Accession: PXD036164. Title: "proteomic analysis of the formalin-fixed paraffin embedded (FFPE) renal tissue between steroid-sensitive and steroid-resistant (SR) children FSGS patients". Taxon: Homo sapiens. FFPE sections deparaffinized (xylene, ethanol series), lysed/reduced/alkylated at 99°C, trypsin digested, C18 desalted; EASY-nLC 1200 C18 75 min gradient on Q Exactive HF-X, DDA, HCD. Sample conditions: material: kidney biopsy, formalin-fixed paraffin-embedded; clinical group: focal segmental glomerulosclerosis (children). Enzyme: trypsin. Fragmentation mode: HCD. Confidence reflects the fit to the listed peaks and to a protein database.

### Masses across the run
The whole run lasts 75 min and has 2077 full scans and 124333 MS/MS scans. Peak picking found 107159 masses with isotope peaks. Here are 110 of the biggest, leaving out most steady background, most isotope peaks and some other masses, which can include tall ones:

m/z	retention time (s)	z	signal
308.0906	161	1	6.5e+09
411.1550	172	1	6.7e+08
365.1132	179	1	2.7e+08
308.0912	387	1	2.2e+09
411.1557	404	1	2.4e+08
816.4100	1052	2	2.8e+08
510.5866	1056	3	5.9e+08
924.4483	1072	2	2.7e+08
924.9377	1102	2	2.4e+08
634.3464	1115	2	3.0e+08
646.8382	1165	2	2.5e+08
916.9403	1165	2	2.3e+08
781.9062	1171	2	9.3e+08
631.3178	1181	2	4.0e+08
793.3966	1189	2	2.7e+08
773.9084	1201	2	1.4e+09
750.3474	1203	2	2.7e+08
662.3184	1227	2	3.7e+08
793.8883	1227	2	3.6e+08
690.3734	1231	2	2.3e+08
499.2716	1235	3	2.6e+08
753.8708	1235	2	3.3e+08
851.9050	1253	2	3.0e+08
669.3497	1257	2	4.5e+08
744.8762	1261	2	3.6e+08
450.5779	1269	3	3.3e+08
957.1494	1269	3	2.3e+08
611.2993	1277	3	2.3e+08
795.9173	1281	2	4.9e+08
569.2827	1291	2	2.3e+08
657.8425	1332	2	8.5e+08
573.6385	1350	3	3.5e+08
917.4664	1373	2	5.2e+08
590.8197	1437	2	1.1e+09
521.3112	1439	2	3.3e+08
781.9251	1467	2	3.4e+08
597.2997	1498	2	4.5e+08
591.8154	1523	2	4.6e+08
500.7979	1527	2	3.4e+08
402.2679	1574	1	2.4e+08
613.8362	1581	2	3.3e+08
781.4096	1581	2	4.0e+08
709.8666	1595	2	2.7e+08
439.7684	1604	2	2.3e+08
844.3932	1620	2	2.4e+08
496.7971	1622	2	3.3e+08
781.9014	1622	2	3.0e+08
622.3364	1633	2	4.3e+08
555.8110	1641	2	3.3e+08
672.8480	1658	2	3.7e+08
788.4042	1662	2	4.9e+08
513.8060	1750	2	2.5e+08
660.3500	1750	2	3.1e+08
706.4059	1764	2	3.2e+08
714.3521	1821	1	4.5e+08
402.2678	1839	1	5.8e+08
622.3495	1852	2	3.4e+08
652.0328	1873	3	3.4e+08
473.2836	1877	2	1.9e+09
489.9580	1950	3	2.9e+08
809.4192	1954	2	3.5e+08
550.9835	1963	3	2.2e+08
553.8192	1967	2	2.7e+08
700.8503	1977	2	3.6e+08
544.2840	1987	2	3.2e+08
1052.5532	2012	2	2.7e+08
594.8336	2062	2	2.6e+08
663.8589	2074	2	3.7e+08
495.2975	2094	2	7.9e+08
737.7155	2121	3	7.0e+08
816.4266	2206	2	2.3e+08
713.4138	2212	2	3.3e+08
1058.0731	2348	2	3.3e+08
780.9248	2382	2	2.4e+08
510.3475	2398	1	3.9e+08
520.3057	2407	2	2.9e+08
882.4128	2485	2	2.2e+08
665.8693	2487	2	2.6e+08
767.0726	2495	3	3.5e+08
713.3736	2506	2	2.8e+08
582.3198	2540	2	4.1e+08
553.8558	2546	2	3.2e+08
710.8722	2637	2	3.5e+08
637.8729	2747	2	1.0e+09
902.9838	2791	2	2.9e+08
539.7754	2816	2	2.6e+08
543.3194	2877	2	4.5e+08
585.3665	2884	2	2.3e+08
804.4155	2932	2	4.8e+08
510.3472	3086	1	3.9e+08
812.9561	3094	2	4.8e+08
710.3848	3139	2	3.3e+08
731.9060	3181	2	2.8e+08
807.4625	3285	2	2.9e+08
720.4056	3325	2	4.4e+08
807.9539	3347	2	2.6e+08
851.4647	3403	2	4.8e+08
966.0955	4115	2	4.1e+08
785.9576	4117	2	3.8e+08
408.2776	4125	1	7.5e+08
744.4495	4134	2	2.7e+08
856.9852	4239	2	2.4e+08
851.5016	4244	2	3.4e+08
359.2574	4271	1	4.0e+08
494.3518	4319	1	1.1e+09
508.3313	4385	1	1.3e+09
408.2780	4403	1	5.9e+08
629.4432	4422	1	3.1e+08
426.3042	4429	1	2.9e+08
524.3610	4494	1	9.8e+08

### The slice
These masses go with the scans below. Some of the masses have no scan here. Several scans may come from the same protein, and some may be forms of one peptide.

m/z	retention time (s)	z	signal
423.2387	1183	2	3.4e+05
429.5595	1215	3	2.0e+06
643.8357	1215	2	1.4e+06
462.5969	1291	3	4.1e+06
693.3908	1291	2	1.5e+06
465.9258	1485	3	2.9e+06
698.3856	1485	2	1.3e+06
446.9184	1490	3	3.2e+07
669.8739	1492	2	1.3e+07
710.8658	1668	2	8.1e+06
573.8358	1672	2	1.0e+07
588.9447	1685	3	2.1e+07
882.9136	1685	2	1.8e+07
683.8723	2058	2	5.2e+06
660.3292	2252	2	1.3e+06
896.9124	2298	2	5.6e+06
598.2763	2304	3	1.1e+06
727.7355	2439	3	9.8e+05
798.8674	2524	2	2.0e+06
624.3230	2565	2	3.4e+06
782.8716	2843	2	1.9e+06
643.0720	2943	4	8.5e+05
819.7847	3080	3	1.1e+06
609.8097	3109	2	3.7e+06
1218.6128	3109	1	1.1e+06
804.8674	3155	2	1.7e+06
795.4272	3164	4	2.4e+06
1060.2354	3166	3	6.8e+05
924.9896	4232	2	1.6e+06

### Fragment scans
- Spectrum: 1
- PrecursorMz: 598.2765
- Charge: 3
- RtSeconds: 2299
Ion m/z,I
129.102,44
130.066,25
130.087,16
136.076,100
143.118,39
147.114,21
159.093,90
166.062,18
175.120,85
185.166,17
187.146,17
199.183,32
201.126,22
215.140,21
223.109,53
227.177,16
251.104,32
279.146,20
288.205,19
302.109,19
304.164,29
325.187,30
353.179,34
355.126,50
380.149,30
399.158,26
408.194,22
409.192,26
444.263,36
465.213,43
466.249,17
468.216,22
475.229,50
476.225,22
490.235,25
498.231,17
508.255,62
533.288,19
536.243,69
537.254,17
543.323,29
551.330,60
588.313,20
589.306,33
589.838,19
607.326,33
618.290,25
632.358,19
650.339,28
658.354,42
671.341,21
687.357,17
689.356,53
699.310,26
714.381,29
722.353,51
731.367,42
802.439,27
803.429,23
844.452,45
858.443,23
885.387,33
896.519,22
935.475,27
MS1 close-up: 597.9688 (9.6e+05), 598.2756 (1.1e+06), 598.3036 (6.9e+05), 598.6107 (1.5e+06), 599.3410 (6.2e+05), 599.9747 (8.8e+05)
Ion assignments: immonium Y = 136.076, immonium W = 159.093, b1 = 166.062, y1 = 175.120, b2 = 279.146, y5²⁺ = 304.164, b3 = 408.194, y3 = 409.192, b4 = 465.213, y4-H2O = 490.235, y4 = 508.255, b5 = 536.243, y5-CH4SO = 543.323, y5-H2O = 589.306, y5 = 607.326, y6-CH4SO = 658.354, b6 = 699.310, y6 = 722.353, b8 = 885.387
Peptide candidates:
* (+27.99)-HLEGAYADWDVVM(+15.99)SR (probable)

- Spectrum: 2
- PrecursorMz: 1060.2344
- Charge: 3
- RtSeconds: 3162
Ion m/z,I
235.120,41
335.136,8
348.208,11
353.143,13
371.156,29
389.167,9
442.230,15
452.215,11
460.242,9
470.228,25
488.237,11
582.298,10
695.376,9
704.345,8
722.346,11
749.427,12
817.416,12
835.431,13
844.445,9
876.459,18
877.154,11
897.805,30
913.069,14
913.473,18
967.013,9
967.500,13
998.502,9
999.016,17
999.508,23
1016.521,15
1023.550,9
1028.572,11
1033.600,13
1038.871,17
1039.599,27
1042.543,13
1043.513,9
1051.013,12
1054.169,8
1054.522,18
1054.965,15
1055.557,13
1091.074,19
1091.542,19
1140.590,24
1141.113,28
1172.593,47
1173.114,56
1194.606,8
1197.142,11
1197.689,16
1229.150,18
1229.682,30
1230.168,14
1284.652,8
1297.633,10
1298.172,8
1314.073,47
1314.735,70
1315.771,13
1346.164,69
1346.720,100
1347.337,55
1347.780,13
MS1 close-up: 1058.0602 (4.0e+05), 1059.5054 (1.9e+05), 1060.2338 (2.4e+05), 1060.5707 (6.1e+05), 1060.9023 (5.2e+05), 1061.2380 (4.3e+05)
Ion assignments: b4-H2O = 371.156, b4 = 389.167, a5 = 460.242, b5-H2O = 470.228, b5 = 488.237, b7-H2O = 704.345, b7 = 722.346, y14²⁺ = 749.427, b8-H2O = 817.416, b8 = 835.431, b9 = 998.502, y19²⁺ = 999.016, y20²⁺ = 1055.557, y21²⁺ = 1091.074, y23²⁺ = 1229.150
Peptide candidates:
* EATSVPHIYAIGDVVEGRPELTPIAIM(+15.99)AGR (probable)

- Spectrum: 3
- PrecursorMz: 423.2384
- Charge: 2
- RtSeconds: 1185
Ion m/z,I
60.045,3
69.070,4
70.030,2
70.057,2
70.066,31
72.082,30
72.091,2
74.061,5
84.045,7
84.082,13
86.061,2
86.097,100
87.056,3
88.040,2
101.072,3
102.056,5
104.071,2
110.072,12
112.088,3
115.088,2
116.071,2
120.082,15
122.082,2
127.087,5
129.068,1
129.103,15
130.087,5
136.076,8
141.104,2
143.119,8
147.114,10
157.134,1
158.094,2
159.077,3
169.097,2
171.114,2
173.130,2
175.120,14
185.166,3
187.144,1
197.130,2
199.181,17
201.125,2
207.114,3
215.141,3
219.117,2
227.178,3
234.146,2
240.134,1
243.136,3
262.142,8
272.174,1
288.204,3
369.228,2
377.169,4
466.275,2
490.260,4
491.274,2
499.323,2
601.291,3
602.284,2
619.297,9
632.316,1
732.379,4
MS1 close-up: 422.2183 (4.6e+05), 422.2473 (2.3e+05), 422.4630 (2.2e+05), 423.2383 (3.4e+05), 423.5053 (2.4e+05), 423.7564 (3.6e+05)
Ion assignments: immonium E-H2O = 84.045, immonium K-NH3 = 84.082, immonium L/I = 86.097, immonium D = 88.040, immonium E = 102.056, y1-H2O = 129.103, y1-NH3 = 130.087, y1 = 147.114, a2 = 199.181, internal IE-CO = 215.141, b2 = 227.178, internal IE = 243.136, y2 = 262.142, y3 = 377.169, y4 = 490.260, y5-H2O = 601.291, y5 = 619.297, y6 = 732.379
Peptide candidates:
* IIELDDK (confident)

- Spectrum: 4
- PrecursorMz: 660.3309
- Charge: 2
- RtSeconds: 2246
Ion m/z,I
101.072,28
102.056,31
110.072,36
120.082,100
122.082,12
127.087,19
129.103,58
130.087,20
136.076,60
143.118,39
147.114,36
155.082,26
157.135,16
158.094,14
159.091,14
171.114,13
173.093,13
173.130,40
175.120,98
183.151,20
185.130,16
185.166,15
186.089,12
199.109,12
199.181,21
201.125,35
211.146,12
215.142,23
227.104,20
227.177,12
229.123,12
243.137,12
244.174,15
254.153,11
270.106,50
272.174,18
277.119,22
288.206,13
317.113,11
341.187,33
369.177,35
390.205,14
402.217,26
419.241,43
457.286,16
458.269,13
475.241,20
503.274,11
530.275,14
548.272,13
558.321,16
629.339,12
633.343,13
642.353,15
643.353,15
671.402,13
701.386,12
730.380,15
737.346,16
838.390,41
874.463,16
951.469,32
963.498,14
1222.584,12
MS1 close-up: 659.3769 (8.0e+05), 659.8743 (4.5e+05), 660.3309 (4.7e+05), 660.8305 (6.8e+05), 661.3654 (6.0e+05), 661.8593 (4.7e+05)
Ion assignments: immonium F = 120.082, a2 = 127.087, b2 = 155.082, y1-NH3 = 158.094, immonium W = 159.091, y1 = 175.120, b3 = 270.106, b4 = 369.177, y3 = 475.241, b7 = 730.380, y5 = 737.346, y6 = 838.390, y7 = 951.469, y10 = 1222.584
Peptide candidates:
* PGDVITFDNWR (confident)

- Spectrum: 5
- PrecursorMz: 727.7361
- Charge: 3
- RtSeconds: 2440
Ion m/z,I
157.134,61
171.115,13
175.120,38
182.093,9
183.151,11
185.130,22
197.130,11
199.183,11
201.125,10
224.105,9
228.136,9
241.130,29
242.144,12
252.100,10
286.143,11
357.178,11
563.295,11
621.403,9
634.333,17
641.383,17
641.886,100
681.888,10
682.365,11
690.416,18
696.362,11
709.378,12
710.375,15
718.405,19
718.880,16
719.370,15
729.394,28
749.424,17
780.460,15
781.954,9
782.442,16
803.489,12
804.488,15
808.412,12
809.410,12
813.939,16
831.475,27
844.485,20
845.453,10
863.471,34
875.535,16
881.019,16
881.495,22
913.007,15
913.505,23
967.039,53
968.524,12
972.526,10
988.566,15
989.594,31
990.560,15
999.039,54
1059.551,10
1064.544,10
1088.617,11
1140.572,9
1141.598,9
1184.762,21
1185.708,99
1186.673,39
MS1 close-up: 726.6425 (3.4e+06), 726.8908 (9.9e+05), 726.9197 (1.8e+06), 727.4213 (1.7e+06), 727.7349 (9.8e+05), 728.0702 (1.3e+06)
Ion assignments: a2 = 157.134, y1 = 175.120, b2 = 185.130, internal IGD = 286.143, b4 = 357.178, y5 = 563.295, y6 = 634.333, b14-NH3²⁺ = 709.378, y14²⁺ = 749.424, y15²⁺ = 813.939, y16-CH4SO²⁺ = 831.475, y8 = 844.485, y16²⁺ = 863.471, y17²⁺ = 913.007, y17²⁺ M+1 = 913.505, y19-CH4SO²⁺ = 967.039, y19²⁺ = 999.039
Peptide candidates:
* AIGDVVEGRPELTPIAIM(+15.99)AGR (probable)

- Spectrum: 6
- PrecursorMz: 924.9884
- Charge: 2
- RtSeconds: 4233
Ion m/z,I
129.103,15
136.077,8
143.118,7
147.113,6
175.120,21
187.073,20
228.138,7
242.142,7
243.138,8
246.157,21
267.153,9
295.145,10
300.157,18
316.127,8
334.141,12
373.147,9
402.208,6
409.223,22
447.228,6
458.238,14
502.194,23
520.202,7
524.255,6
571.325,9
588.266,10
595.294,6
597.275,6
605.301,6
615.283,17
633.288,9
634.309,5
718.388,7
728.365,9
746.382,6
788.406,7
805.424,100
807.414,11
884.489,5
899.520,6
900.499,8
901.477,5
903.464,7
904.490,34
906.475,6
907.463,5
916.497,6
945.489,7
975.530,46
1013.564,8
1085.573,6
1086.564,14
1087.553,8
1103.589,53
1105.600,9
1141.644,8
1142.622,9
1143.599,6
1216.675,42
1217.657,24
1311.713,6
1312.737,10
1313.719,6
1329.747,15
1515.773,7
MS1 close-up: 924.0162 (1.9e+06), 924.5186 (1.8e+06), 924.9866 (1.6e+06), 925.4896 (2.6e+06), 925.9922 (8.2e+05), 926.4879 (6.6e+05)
Ion assignments: y1 = 175.120, b2 = 187.073, internal GEL = 300.157, b3-H2O = 316.127, b3 = 334.141, b4-H2O = 373.147, y3 = 409.223, internal FGEL = 447.228, b5-H2O = 502.194, b5 = 520.202, y4 = 524.255, y5 = 595.294, b6-H2O = 615.283, b6 = 633.288, b7-H2O = 728.365, b7 = 746.382, y7-NH3 = 788.406, y7 = 805.424, y8 = 904.490, y9 = 975.530, y10-H2O = 1085.573, y10-NH3 = 1086.564, y10 = 1103.589, y11 = 1216.675, y12-NH3 = 1312.737, y12 = 1329.747
Peptide candidates:
* Q(+0.98)GFGELLQAVPLADSFR (confident)

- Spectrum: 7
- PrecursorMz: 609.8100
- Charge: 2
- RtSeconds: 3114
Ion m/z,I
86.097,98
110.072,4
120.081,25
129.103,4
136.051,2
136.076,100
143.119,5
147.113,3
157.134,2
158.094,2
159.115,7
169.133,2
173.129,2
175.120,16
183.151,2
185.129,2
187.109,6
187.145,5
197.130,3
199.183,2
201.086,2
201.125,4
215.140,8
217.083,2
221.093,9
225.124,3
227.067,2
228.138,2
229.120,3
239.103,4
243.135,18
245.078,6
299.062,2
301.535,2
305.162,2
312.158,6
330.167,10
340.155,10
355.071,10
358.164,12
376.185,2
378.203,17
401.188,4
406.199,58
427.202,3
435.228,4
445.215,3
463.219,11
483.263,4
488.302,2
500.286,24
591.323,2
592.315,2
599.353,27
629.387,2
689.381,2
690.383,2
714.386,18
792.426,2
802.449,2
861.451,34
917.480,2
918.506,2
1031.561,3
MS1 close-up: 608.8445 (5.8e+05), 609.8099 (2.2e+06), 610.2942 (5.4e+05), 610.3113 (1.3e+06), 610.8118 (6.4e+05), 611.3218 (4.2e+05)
Ion assignments: immonium L/I = 86.097, immonium F = 120.081, y1-NH3 = 158.094, internal VP-CO = 169.133, y1 = 175.120, internal TI-CO = 187.145, internal VP = 197.130, internal VE-CO = 201.125, internal TI = 215.140, a2 = 217.083, b2-H2O = 227.067, internal VE = 229.120, b2 = 245.078, internal DVP = 312.158, a3 = 330.167, b3-H2O = 340.155, b3 = 358.164, internal IFD = 376.185, y4-NH3 = 483.263, y4 = 500.286, y5 = 599.353, y6 = 714.386, y7 = 861.451
Peptide candidates:
* (+27.99)-DTIFDVPVER (probable)

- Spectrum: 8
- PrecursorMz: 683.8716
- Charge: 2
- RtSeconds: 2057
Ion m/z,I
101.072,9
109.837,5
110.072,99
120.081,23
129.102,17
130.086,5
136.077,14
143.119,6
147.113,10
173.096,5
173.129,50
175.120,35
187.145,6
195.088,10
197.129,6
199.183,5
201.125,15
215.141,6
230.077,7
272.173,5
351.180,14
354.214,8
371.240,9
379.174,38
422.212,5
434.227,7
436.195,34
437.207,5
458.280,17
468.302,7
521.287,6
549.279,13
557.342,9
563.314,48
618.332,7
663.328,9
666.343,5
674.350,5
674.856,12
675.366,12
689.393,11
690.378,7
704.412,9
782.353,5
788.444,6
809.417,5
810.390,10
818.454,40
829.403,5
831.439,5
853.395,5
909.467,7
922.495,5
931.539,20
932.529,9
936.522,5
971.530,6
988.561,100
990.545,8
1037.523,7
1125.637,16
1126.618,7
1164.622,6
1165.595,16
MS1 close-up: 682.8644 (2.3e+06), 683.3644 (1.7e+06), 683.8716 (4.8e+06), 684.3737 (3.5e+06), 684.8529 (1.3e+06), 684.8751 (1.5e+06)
Ion assignments: immonium H = 110.072, immonium F = 120.081, y1 = 175.120, internal HG = 195.088, internal PV = 197.129, a3 = 351.180, y3-NH3 = 354.214, y3 = 371.240, b3 = 379.174, b4 = 436.195, a5 = 521.287, b5 = 549.279, y5 = 557.342, y10²⁺ = 563.314, b6 = 663.328, p-H2O²⁺ = 674.856, y6 = 704.412, b7 = 810.390, y7 = 818.454, b8 = 909.467, y8 = 931.539, y9-NH3 = 971.530, y9 = 988.561
Peptide candidates:
* (+27.99)-NVHGINFVSPVR (probable)

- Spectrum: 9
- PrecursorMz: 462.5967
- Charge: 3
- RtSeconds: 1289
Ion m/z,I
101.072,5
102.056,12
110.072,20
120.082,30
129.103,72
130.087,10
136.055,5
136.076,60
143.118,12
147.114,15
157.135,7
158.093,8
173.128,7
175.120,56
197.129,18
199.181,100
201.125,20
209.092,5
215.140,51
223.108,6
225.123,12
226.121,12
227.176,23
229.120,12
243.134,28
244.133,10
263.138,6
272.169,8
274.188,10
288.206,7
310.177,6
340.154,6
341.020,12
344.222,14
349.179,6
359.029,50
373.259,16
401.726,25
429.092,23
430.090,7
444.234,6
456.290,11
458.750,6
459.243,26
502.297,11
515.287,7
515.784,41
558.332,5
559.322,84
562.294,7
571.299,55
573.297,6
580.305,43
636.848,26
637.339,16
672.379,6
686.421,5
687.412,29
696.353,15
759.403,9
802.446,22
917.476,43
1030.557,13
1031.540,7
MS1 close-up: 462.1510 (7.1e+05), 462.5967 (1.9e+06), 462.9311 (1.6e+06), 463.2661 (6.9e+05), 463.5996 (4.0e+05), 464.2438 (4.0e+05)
Compared with scan 3, the neutral mass is about 540.31 Da heavier. The peaks in common include scan 3's b2. Moved by the same mass: scan 3's y1 to 687.412 (y6 here), y2 to 802.446 (y7 here), y3 to 917.476 (y8 here), y4 to 1030.557 (y9 here).
Ion assignments: immonium E = 102.056, y1-NH3 = 158.093, y1 = 175.120, a2 = 199.181, internal LD-CO = 201.125, internal IE-CO = 215.140, internal IE-H2O = 225.123, b2 = 227.176, internal LD = 229.120, internal IE = 243.134, y2 = 274.188, y3 = 373.259, y7²⁺ = 401.726, y8²⁺ = 459.243, y4 = 502.297, y9²⁺ = 515.784, y5 = 559.322, y10-H2O²⁺ = 571.299, y10²⁺ = 580.305, y11²⁺ = 636.848, y6 = 687.412, y7 = 802.446, y8 = 917.476, y9 = 1030.557
Peptide candidates:
* IIELDDKGQ(+0.98)VVR (confident)

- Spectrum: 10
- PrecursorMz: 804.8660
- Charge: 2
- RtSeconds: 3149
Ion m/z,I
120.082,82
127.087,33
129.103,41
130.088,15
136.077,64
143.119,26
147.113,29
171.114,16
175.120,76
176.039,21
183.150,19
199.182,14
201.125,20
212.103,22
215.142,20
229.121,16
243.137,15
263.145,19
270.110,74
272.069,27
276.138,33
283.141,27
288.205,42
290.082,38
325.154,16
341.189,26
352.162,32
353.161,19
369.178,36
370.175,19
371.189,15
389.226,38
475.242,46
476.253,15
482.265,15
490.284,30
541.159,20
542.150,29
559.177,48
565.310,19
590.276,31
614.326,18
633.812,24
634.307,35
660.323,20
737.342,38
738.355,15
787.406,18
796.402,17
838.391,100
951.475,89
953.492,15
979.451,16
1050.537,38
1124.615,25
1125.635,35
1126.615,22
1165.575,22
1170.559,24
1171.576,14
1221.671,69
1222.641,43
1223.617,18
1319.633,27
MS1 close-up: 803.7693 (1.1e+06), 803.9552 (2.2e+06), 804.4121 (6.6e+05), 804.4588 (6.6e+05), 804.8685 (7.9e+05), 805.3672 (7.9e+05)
Relative to scan 4, this peptide measures about 289.07 Da heavier. The peaks in common include scan 4's y1, y3, y5, y6 and y7. Shifted by that mass: scan 4's b3 to 559.177 (b5 here).
Ion assignments: immonium F = 120.082, y1 = 175.120, b1 = 176.039, internal PGD = 270.110, b2-H2O = 272.069, b2 = 290.082, internal PGDV = 369.178, y3 = 475.242, internal PGDVI = 482.265, b5-NH3 = 542.150, b5 = 559.177, y4 = 590.276, y11²⁺ = 660.323, y5 = 737.342, y6 = 838.391, y7 = 951.475, y8 = 1050.537, y9 = 1165.575, y11 = 1319.633
Peptide candidates:
* (+27.99)-M(+15.99)NPGDVITFDNWR (probable)

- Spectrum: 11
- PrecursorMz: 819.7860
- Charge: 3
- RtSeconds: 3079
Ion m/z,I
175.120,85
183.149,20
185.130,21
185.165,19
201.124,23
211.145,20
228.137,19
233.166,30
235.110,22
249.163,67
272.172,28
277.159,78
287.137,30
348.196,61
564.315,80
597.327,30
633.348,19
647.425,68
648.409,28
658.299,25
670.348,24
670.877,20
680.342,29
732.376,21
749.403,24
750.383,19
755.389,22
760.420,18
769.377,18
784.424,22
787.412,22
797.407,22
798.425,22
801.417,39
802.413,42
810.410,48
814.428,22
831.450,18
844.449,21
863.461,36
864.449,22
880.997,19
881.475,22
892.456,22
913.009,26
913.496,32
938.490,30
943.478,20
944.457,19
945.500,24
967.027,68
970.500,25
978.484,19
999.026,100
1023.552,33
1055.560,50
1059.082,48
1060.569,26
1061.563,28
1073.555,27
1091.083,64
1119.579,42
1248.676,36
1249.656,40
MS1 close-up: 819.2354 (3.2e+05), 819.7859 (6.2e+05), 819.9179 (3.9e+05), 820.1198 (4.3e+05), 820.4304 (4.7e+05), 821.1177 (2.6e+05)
Compared with scan 5, this peptide measures about 276.15 Da heavier. Shared peaks include scan 5's y1, y16²⁺, y17²⁺ and y19²⁺.
Ion assignments: y1 = 175.120, a2 = 249.163, b2 = 277.159, b3 = 348.196, y14²⁺ = 749.403, b15-H2O²⁺ = 798.425, b8 = 831.450, y16²⁺ = 863.461, y17-CH4SO²⁺ = 880.997, y17²⁺ = 913.009, y19-CH4SO²⁺ = 967.027, y18²⁺ = 970.500, y19²⁺ = 999.026, y20²⁺ = 1055.560, y21-CH4SO²⁺ = 1059.082, y21²⁺ = 1091.083
Peptide candidates:
* IYAIGDVVEGRPELTPIAIM(+15.99)AGR (likely)
* IYAIGDVVEGRPELTP(+15.99)IAIMAGR (unlikely)

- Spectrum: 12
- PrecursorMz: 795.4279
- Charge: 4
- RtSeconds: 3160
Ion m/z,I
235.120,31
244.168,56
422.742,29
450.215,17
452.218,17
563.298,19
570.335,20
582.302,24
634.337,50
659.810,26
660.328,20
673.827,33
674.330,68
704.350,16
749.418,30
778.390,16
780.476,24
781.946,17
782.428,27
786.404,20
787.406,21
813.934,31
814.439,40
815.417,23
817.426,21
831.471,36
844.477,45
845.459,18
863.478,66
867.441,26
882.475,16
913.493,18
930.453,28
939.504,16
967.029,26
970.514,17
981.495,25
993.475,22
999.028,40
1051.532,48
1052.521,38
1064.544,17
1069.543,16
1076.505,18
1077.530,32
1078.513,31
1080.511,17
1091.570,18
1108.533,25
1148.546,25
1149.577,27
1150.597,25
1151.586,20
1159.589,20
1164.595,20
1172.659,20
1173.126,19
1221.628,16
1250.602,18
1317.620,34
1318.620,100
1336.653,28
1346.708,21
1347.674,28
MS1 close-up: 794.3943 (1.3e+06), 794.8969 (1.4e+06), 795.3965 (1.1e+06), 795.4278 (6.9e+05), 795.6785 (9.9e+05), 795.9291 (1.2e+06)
Against scan 5, the neutral mass is about 997.50 Da heavier. The peaks in common include that scan's y5, y6, y8, y14²⁺, y15²⁺, y16²⁺ and y19²⁺.
Ion assignments: y8²⁺ = 422.742, y4 = 450.215, y5 = 563.298, y6-CH4SO = 570.335, internal PHIYA = 582.302, y6 = 634.337, y14²⁺ = 749.418, y8-CH4SO = 780.476, y15²⁺ = 813.934, y15²⁺ M+1 = 814.439, b8-H2O = 817.426, y16-CH4SO²⁺ = 831.471, y8 = 844.477, y16²⁺ = 863.478, y19-CH4SO²⁺ = 967.029, y18²⁺ = 970.514, y19²⁺ = 999.028, b10-H2O = 1051.532, b20-NH3²⁺ = 1052.521, b10 = 1069.543, b22-NH3²⁺ = 1159.589, b11-H2O = 1164.595, b12-H2O = 1221.628, b13-H2O = 1336.653
Peptide candidates:
* EATSVPHIYAIGDVVEGRPELTPIAIM(+15.99)AGR (probable)

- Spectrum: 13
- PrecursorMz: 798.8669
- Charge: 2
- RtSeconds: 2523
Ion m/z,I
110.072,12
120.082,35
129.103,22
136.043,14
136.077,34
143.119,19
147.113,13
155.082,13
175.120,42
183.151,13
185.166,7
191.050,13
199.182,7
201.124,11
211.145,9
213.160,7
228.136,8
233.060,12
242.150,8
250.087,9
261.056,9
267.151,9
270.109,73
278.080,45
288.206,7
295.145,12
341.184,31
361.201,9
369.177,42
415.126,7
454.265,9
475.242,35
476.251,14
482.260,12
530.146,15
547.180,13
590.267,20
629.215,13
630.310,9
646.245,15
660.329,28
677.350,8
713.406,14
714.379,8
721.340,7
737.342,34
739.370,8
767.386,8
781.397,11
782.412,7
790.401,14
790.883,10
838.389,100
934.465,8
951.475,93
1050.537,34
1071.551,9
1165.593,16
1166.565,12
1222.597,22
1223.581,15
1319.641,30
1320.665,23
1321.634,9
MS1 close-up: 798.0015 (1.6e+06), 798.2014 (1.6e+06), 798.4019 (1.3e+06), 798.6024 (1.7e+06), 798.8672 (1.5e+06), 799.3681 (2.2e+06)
Compared with scan 4, the neutral mass is about 277.07 Da heavier. Shared peaks include scan 4's y1, y3, y5, y6, y7 and y10. Shifted by that mass: scan 4's b3 to 547.180 (b5 here), b4 to 646.245 (b6 here).
Ion assignments: immonium F = 120.082, a1 = 136.043, internal PG = 155.082, y1 = 175.120, internal VI-CO = 185.166, internal VI = 213.160, a2 = 250.087, b2-NH3 = 261.056, internal PGD = 270.109, b2 = 278.080, y2 = 361.201, internal PGDV = 369.177, b4-NH3 = 415.126, y3 = 475.242, internal PGDVI = 482.260, b5-NH3 = 530.146, b5 = 547.180, y4 = 590.267, b6-NH3 = 629.215, b6 = 646.245, y11²⁺ = 660.329, y5 = 737.342, y6 = 838.389, y7 = 951.475, y8 = 1050.537, y10 = 1222.597, y11 = 1319.641
Peptide candidates:
* M(+31.99)NPGDVITFDNWR (probable)

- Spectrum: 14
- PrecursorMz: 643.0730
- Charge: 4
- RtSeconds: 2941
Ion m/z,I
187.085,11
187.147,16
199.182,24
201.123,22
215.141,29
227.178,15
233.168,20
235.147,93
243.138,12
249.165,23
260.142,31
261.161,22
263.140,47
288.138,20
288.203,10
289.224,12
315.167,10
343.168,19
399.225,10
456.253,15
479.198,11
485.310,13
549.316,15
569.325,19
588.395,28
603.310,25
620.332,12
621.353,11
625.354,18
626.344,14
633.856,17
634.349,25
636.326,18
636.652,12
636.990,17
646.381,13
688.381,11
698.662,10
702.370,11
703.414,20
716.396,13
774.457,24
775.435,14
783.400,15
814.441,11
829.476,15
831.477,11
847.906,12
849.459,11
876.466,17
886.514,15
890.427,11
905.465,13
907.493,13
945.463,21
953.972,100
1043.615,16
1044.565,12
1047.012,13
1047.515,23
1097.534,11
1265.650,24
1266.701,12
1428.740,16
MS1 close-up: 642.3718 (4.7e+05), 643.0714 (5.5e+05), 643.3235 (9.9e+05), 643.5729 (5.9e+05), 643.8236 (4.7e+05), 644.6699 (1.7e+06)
Ion assignments: y5³⁺ = 235.147, b2 = 263.140, y2 = 289.224, y4 = 588.395, y5 = 703.414, y6 = 774.457, y12²⁺ = 783.400, y13²⁺ = 847.906, y15-NH3²⁺ = 945.463, y15²⁺ = 953.972, y16²⁺ = 1047.012, y16²⁺ M+1 = 1047.515, y17²⁺ = 1097.534, y10 = 1265.650, y11 = 1428.740
Peptide candidates:
* VYITWPDEHYSEFQADWLK(+14.02)K (likely)
* VYITWPDEHYSEFQADWLKK(+14.02) (unlikely)

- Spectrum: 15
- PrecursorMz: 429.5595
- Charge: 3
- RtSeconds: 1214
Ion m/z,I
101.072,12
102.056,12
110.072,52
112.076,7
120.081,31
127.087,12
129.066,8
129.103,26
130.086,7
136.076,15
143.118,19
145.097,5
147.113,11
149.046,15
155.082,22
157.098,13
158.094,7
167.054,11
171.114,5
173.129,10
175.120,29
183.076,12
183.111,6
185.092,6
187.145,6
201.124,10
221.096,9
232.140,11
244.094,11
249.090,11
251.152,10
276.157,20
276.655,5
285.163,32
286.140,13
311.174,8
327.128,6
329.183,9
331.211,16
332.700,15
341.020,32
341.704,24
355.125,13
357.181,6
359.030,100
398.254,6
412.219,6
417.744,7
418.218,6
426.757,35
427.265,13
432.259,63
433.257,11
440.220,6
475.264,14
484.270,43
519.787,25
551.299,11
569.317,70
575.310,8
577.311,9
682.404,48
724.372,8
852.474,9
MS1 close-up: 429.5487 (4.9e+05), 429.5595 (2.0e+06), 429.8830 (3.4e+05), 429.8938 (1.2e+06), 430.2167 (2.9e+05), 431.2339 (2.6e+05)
Ion assignments: immonium H = 110.072, internal VG-CO = 129.103, internal GI-CO = 143.118, internal VG = 157.098, y1-NH3 = 158.094, internal GI = 171.114, internal TV-CO = 173.129, y1 = 175.120, internal TV-H2O = 183.111, b2-CH4SO = 185.092, internal TV = 201.124, a2 = 221.096, y2 = 232.140, internal ADG = 244.094, b2 = 249.090, internal LH = 251.152, y5-H2O²⁺ = 276.157, y5²⁺ = 285.163, internal DGI = 286.140, y3 = 331.211, y6-H2O²⁺ = 332.700, y6²⁺ = 341.704, internal ADGI = 357.181, y8²⁺ = 426.757, y4 = 432.259, y9-H2O²⁺ = 475.264, y9²⁺ = 484.270, y10²⁺ = 519.787, y5-H2O = 551.299, y5 = 569.317, y6 = 682.404
Peptide candidates:
* M(+15.99)TADGILHTVGR (confident)

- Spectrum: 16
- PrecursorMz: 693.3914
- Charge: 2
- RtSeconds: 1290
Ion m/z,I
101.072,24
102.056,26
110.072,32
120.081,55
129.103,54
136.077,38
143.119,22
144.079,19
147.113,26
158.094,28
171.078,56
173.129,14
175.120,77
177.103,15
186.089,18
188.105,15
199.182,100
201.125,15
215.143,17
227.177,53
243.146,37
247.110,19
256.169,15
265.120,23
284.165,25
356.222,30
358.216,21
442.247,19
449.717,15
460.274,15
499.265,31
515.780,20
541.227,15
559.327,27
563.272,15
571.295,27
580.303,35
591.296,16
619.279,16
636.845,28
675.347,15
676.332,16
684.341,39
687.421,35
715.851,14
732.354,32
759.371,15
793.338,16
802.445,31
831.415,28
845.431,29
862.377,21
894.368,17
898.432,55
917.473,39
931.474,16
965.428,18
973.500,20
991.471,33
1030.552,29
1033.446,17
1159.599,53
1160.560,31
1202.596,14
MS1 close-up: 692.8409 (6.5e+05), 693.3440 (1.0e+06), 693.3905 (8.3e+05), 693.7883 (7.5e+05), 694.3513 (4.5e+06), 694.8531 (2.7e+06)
The same neutral mass as scan 9, at another charge and at about the same time. The peaks in common include that scan's y5, y6, y7, y8, y9, y9²⁺, y10²⁺ and y11²⁺.
Ion assignments: immonium E = 102.056, y1-NH3 = 158.094, y1 = 175.120, a2 = 199.182, b2 = 227.177, b3 = 356.222, y9²⁺ = 515.780, y5 = 559.327, y10-H2O²⁺ = 571.295, y10²⁺ = 580.303, y11²⁺ = 636.845, y6 = 687.421, y7 = 802.445, y8 = 917.473, y9 = 1030.552, y10 = 1159.599
Peptide candidates:
* IIELDDKGQ(+0.98)VVR (probable)

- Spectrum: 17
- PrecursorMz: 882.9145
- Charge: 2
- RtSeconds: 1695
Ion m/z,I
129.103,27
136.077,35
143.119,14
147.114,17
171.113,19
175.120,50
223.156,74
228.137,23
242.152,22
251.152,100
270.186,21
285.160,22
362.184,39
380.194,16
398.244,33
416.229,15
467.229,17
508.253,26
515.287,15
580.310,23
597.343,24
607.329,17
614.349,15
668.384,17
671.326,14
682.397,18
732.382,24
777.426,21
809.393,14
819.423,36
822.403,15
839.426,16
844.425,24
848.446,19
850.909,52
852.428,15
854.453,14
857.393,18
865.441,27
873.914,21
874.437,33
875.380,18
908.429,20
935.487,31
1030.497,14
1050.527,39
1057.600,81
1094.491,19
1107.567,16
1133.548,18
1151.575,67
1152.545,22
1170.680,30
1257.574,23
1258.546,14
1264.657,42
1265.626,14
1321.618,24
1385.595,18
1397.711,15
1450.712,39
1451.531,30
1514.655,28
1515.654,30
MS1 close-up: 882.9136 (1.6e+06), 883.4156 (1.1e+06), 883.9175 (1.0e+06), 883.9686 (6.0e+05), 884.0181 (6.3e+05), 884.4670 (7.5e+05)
Relative to scan 1, this peptide measures about 27.99 Da lighter. The peaks in common include that scan's y1 and y5. Shifted by that mass: scan 1's b2 to 251.152, b3 to 380.194, b5 to 508.253, b6 to 671.326, b8 to 857.393.
Ion assignments: immonium Y = 136.077, y1 = 175.120, a2 = 223.156, b2 = 251.152, b3-H2O = 362.184, b3 = 380.194, b5 = 508.253, y5 = 607.329, b6 = 671.326, p-CH4SO²⁺ = 850.909, b8 = 857.393, p-H2O²⁺ = 873.914, y7 = 908.429, y9-CH4SO = 1030.497, y9 = 1094.491, b11 = 1257.574, y12-CH4SO = 1321.618, y12 = 1385.595, y13 = 1514.655, y13 M+1 = 1515.654
Peptide candidates:
* HLEGAYADWDVVM(+15.99)SR (confident)

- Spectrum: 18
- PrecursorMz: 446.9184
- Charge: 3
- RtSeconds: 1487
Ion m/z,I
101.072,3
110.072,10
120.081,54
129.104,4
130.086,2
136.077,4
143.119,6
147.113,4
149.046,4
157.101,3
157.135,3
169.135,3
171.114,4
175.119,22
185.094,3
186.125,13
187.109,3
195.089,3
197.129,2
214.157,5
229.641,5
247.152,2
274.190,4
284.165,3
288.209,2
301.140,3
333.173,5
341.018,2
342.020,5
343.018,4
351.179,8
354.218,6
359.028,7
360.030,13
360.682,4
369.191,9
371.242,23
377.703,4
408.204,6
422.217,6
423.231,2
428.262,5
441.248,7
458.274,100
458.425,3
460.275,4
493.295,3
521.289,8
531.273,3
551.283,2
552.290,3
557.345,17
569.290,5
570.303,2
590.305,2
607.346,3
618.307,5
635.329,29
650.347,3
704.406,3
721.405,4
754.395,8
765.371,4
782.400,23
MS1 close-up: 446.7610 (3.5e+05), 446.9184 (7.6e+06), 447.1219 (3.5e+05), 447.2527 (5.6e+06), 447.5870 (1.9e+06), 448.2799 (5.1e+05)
Against scan 8, the neutral mass is about 28.00 Da lighter. Shared peaks include scan 8's y1, y3, y5 and y6. Shifted by that mass: scan 8's b3 to 351.179, b4 to 408.204, b5 to 521.289, b6 to 635.329, b7 to 782.400.
Ion assignments: immonium H = 110.072, immonium F = 120.081, internal GI-CO = 143.119, internal PV-CO = 169.135, internal GI = 171.114, y1 = 175.119, internal SP = 185.094, y3²⁺ = 186.125, internal VS = 187.109, internal HG = 195.089, internal PV = 197.129, y4²⁺ = 229.641, y2 = 274.190, b3-H2O = 333.173, b3 = 351.179, y3-NH3 = 354.218, y3 = 371.242, b4 = 408.204, internal HGIN = 422.217, y4-NH3 = 441.248, y4 = 458.274, b5 = 521.289, y5 = 557.345, b6-NH3 = 618.307, b6 = 635.329, y6 = 704.406, b7-NH3 = 765.371, b7 = 782.400
Peptide candidates:
* NVHGINFVSPVR (confident)

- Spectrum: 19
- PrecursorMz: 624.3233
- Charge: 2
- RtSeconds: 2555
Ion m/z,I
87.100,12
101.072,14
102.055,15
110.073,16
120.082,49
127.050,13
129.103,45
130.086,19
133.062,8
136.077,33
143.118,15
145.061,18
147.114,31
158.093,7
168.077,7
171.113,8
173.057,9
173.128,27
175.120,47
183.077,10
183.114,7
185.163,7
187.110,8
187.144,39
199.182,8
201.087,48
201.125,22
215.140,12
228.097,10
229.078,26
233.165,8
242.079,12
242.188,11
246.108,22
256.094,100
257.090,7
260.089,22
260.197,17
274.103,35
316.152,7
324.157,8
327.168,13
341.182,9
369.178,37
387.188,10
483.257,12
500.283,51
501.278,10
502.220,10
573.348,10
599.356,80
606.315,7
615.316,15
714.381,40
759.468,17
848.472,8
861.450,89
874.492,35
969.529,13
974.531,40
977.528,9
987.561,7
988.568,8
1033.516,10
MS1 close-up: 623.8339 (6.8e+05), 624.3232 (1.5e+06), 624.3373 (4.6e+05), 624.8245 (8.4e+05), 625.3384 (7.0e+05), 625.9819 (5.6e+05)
Relative to scan 7, this peptide measures about 29.03 Da heavier. Shared peaks include scan 7's y1, y4, y5, y6 and y7. Moved by the same mass: that scan's b2 to 274.103, b3 to 387.188.
Ion assignments: immonium E = 102.055, immonium F = 120.082, a1 = 145.061, y1-NH3 = 158.093, b1 = 173.057, y1 = 175.120, internal TI-CO = 187.144, internal TI = 215.140, a2 = 246.108, b2-H2O = 256.094, b2 = 274.103, b3-H2O = 369.178, b3 = 387.188, y4-NH3 = 483.257, y4 = 500.283, y5 = 599.356, p-H2O²⁺ = 615.316, y6 = 714.381, y7 = 861.450, y8 = 974.531
Peptide candidates:
* (+57.02)-DTIFDVPVER (likely)
* D(+57.02)TIFDVPVER (unlikely)

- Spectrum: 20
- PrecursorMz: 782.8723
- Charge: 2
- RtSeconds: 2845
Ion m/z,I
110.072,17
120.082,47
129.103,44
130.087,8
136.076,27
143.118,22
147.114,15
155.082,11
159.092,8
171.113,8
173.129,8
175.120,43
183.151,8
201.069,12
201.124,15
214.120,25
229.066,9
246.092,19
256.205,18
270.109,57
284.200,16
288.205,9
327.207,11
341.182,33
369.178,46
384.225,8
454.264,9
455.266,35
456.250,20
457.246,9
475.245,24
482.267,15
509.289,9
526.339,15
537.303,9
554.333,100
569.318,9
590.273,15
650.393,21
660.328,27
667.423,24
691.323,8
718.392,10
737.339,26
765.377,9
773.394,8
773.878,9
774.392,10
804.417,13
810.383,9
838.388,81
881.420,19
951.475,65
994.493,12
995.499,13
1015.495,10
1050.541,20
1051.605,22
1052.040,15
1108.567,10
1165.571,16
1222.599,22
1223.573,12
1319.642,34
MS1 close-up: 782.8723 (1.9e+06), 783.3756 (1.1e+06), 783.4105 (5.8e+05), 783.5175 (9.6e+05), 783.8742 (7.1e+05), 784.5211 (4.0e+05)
Against scan 13, the neutral mass is about 31.99 Da lighter. The peaks in common include scan 13's y4, y5, y6, y7, y8, y10, y11 and y11²⁺. Shifted by that mass: scan 13's b2 to 246.092.
Ion assignments: immonium F = 120.082, immonium W = 159.092, y1 = 175.120, b2-NH3 = 229.066, b2 = 246.092, internal PGD = 270.109, internal PGDV = 369.178, y3 = 475.245, internal PGDVI = 482.267, y4 = 590.273, y11²⁺ = 660.328, y5 = 737.339, b8-H2O = 810.383, y6 = 838.388, y7 = 951.475, y8 = 1050.541, y9 = 1165.571, y10 = 1222.599, y11 = 1319.642
Peptide candidates:
* MNPGDVITFDNWR (confident)

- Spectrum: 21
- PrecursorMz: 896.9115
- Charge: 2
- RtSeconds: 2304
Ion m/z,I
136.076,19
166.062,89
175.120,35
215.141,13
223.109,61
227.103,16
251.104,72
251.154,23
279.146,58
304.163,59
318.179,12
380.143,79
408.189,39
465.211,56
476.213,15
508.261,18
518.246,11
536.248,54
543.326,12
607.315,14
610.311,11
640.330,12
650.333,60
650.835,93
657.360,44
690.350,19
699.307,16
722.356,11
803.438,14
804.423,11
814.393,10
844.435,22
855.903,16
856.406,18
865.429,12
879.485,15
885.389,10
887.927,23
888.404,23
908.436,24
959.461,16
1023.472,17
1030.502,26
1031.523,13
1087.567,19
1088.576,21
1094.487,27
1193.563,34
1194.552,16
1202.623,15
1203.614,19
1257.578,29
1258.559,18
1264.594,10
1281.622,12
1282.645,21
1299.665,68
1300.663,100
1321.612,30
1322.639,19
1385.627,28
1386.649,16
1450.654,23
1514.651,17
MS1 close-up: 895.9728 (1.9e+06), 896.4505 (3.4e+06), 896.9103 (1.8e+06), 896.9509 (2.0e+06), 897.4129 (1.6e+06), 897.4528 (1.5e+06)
The same neutral mass as scan 1, at another charge and at about the same time. The peaks in common include that scan's b4, b5, b6, b8, y1, y4, y5 and y6.
Ion assignments: immonium Y = 136.076, b1 = 166.062, y1 = 175.120, a2 = 251.154, b2 = 279.146, b3 = 408.189, b4 = 465.211, y4 = 508.261, b5-H2O = 518.246, b5 = 536.248, y5-CH4SO = 543.326, y5 = 607.315, b6 = 699.307, y6 = 722.356, y7-CH4SO = 844.435, b8 = 885.389, p-NH3²⁺ = 888.404, y7 = 908.436, y8-CH4SO = 959.461, y8 = 1023.472, y9-CH4SO = 1030.502, y9 = 1094.487, y10-CH4SO = 1193.563, y10 = 1257.578, y11-CH4SO = 1264.594, y12 = 1385.627, y13 = 1514.651
Peptide candidates:
* (+27.99)-HLEGAYADWDVVM(+15.99)SR (probable)

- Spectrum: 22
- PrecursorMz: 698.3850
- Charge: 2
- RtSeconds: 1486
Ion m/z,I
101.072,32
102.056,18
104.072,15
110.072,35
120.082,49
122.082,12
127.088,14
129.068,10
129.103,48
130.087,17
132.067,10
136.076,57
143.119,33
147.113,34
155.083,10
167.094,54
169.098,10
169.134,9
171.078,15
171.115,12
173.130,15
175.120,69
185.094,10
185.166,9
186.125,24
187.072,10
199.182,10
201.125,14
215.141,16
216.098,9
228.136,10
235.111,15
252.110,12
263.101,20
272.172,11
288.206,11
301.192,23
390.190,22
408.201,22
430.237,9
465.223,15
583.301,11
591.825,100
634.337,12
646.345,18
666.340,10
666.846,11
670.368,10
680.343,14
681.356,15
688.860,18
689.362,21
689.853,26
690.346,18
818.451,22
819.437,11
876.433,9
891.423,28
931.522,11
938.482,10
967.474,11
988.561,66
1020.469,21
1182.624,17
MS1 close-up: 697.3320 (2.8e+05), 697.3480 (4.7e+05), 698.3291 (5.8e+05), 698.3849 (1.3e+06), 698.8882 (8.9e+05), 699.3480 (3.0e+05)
Relative to scan 18, the neutral mass is about 57.02 Da heavier. Recurring here: scan 18's y1. Moved by the same mass: that scan's b3 to 408.201, b4 to 465.223.
Ion assignments: immonium H = 110.072, immonium F = 120.082, y1 = 175.120, a2 = 186.125, b3-H2O = 390.190, b3 = 408.201, b4 = 465.223, y10²⁺ = 591.825, y7 = 818.451, b8 = 938.482, y9 = 988.561
Peptide candidates:
* NVH(+57.02)GINFVSPVR (probable)

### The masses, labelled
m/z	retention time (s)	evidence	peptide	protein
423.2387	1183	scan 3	IIELDDK	BBOX1
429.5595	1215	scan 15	M(+15.99)TADGILHTVGR	SLC22A11
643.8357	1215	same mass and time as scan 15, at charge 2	M(+15.99)TADGILHTVGR	SLC22A11
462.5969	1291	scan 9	IIELDDKGQ(+0.98)VVR	BBOX1
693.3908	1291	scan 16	IIELDDKGQ(+0.98)VVR	BBOX1
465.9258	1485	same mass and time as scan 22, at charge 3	NVH(+57.02)GINFVSPVR	CTSC
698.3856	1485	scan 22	NVH(+57.02)GINFVSPVR	CTSC
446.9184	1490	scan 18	NVHGINFVSPVR	CTSC
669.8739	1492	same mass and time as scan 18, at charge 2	NVHGINFVSPVR	CTSC
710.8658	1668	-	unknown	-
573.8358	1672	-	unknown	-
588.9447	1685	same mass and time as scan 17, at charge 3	HLEGAYADWDVVM(+15.99)SR	BBOX1
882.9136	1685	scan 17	HLEGAYADWDVVM(+15.99)SR	BBOX1
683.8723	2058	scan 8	(+27.99)-NVHGINFVSPVR	CTSC
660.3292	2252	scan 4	PGDVITFDNWR	BBOX1
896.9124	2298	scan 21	(+27.99)-HLEGAYADWDVVM(+15.99)SR	BBOX1
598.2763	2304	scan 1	(+27.99)-HLEGAYADWDVVM(+15.99)SR	BBOX1
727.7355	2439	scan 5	AIGDVVEGRPELTPIAIM(+15.99)AGR	TXNRD2
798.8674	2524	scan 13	M(+31.99)NPGDVITFDNWR	BBOX1
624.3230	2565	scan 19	(+57.02)-DTIFDVPVER (site uncertain)	BBOX1
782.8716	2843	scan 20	MNPGDVITFDNWR	BBOX1
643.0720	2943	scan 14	VYITWPDEHYSEFQADWLK(+14.02)K (site uncertain)	BBOX1
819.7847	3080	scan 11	IYAIGDVVEGRPELTPIAIM(+15.99)AGR (site uncertain)	TXNRD2
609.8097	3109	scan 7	(+27.99)-DTIFDVPVER	BBOX1
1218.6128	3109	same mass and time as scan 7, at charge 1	(+27.99)-DTIFDVPVER	BBOX1
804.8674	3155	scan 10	(+27.99)-M(+15.99)NPGDVITFDNWR	BBOX1
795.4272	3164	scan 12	EATSVPHIYAIGDVVEGRPELTPIAIM(+15.99)AGR	TXNRD2
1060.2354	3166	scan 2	EATSVPHIYAIGDVVEGRPELTPIAIM(+15.99)AGR	TXNRD2
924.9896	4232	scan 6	Q(+0.98)GFGELLQAVPLADSFR	APEX1

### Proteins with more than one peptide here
- Scans 1, 3, 4, 7, 9, 10, 13, 14, 16, 17, 19, 20 and 21: 7 peptides of Gamma-butyrobetaine dioxygenase (BBOX1, O75936). These scans cover residues 74-93, 277-288, 297-306, 332-344 and 361-375 of its 387 residues.
- Scans 2, 5, 11 and 12: 3 peptides of Thioredoxin reductase 2, mitochondrial (TXNRD2, Q9NNW7). These scans cover residues 347-376 of its 524 residues.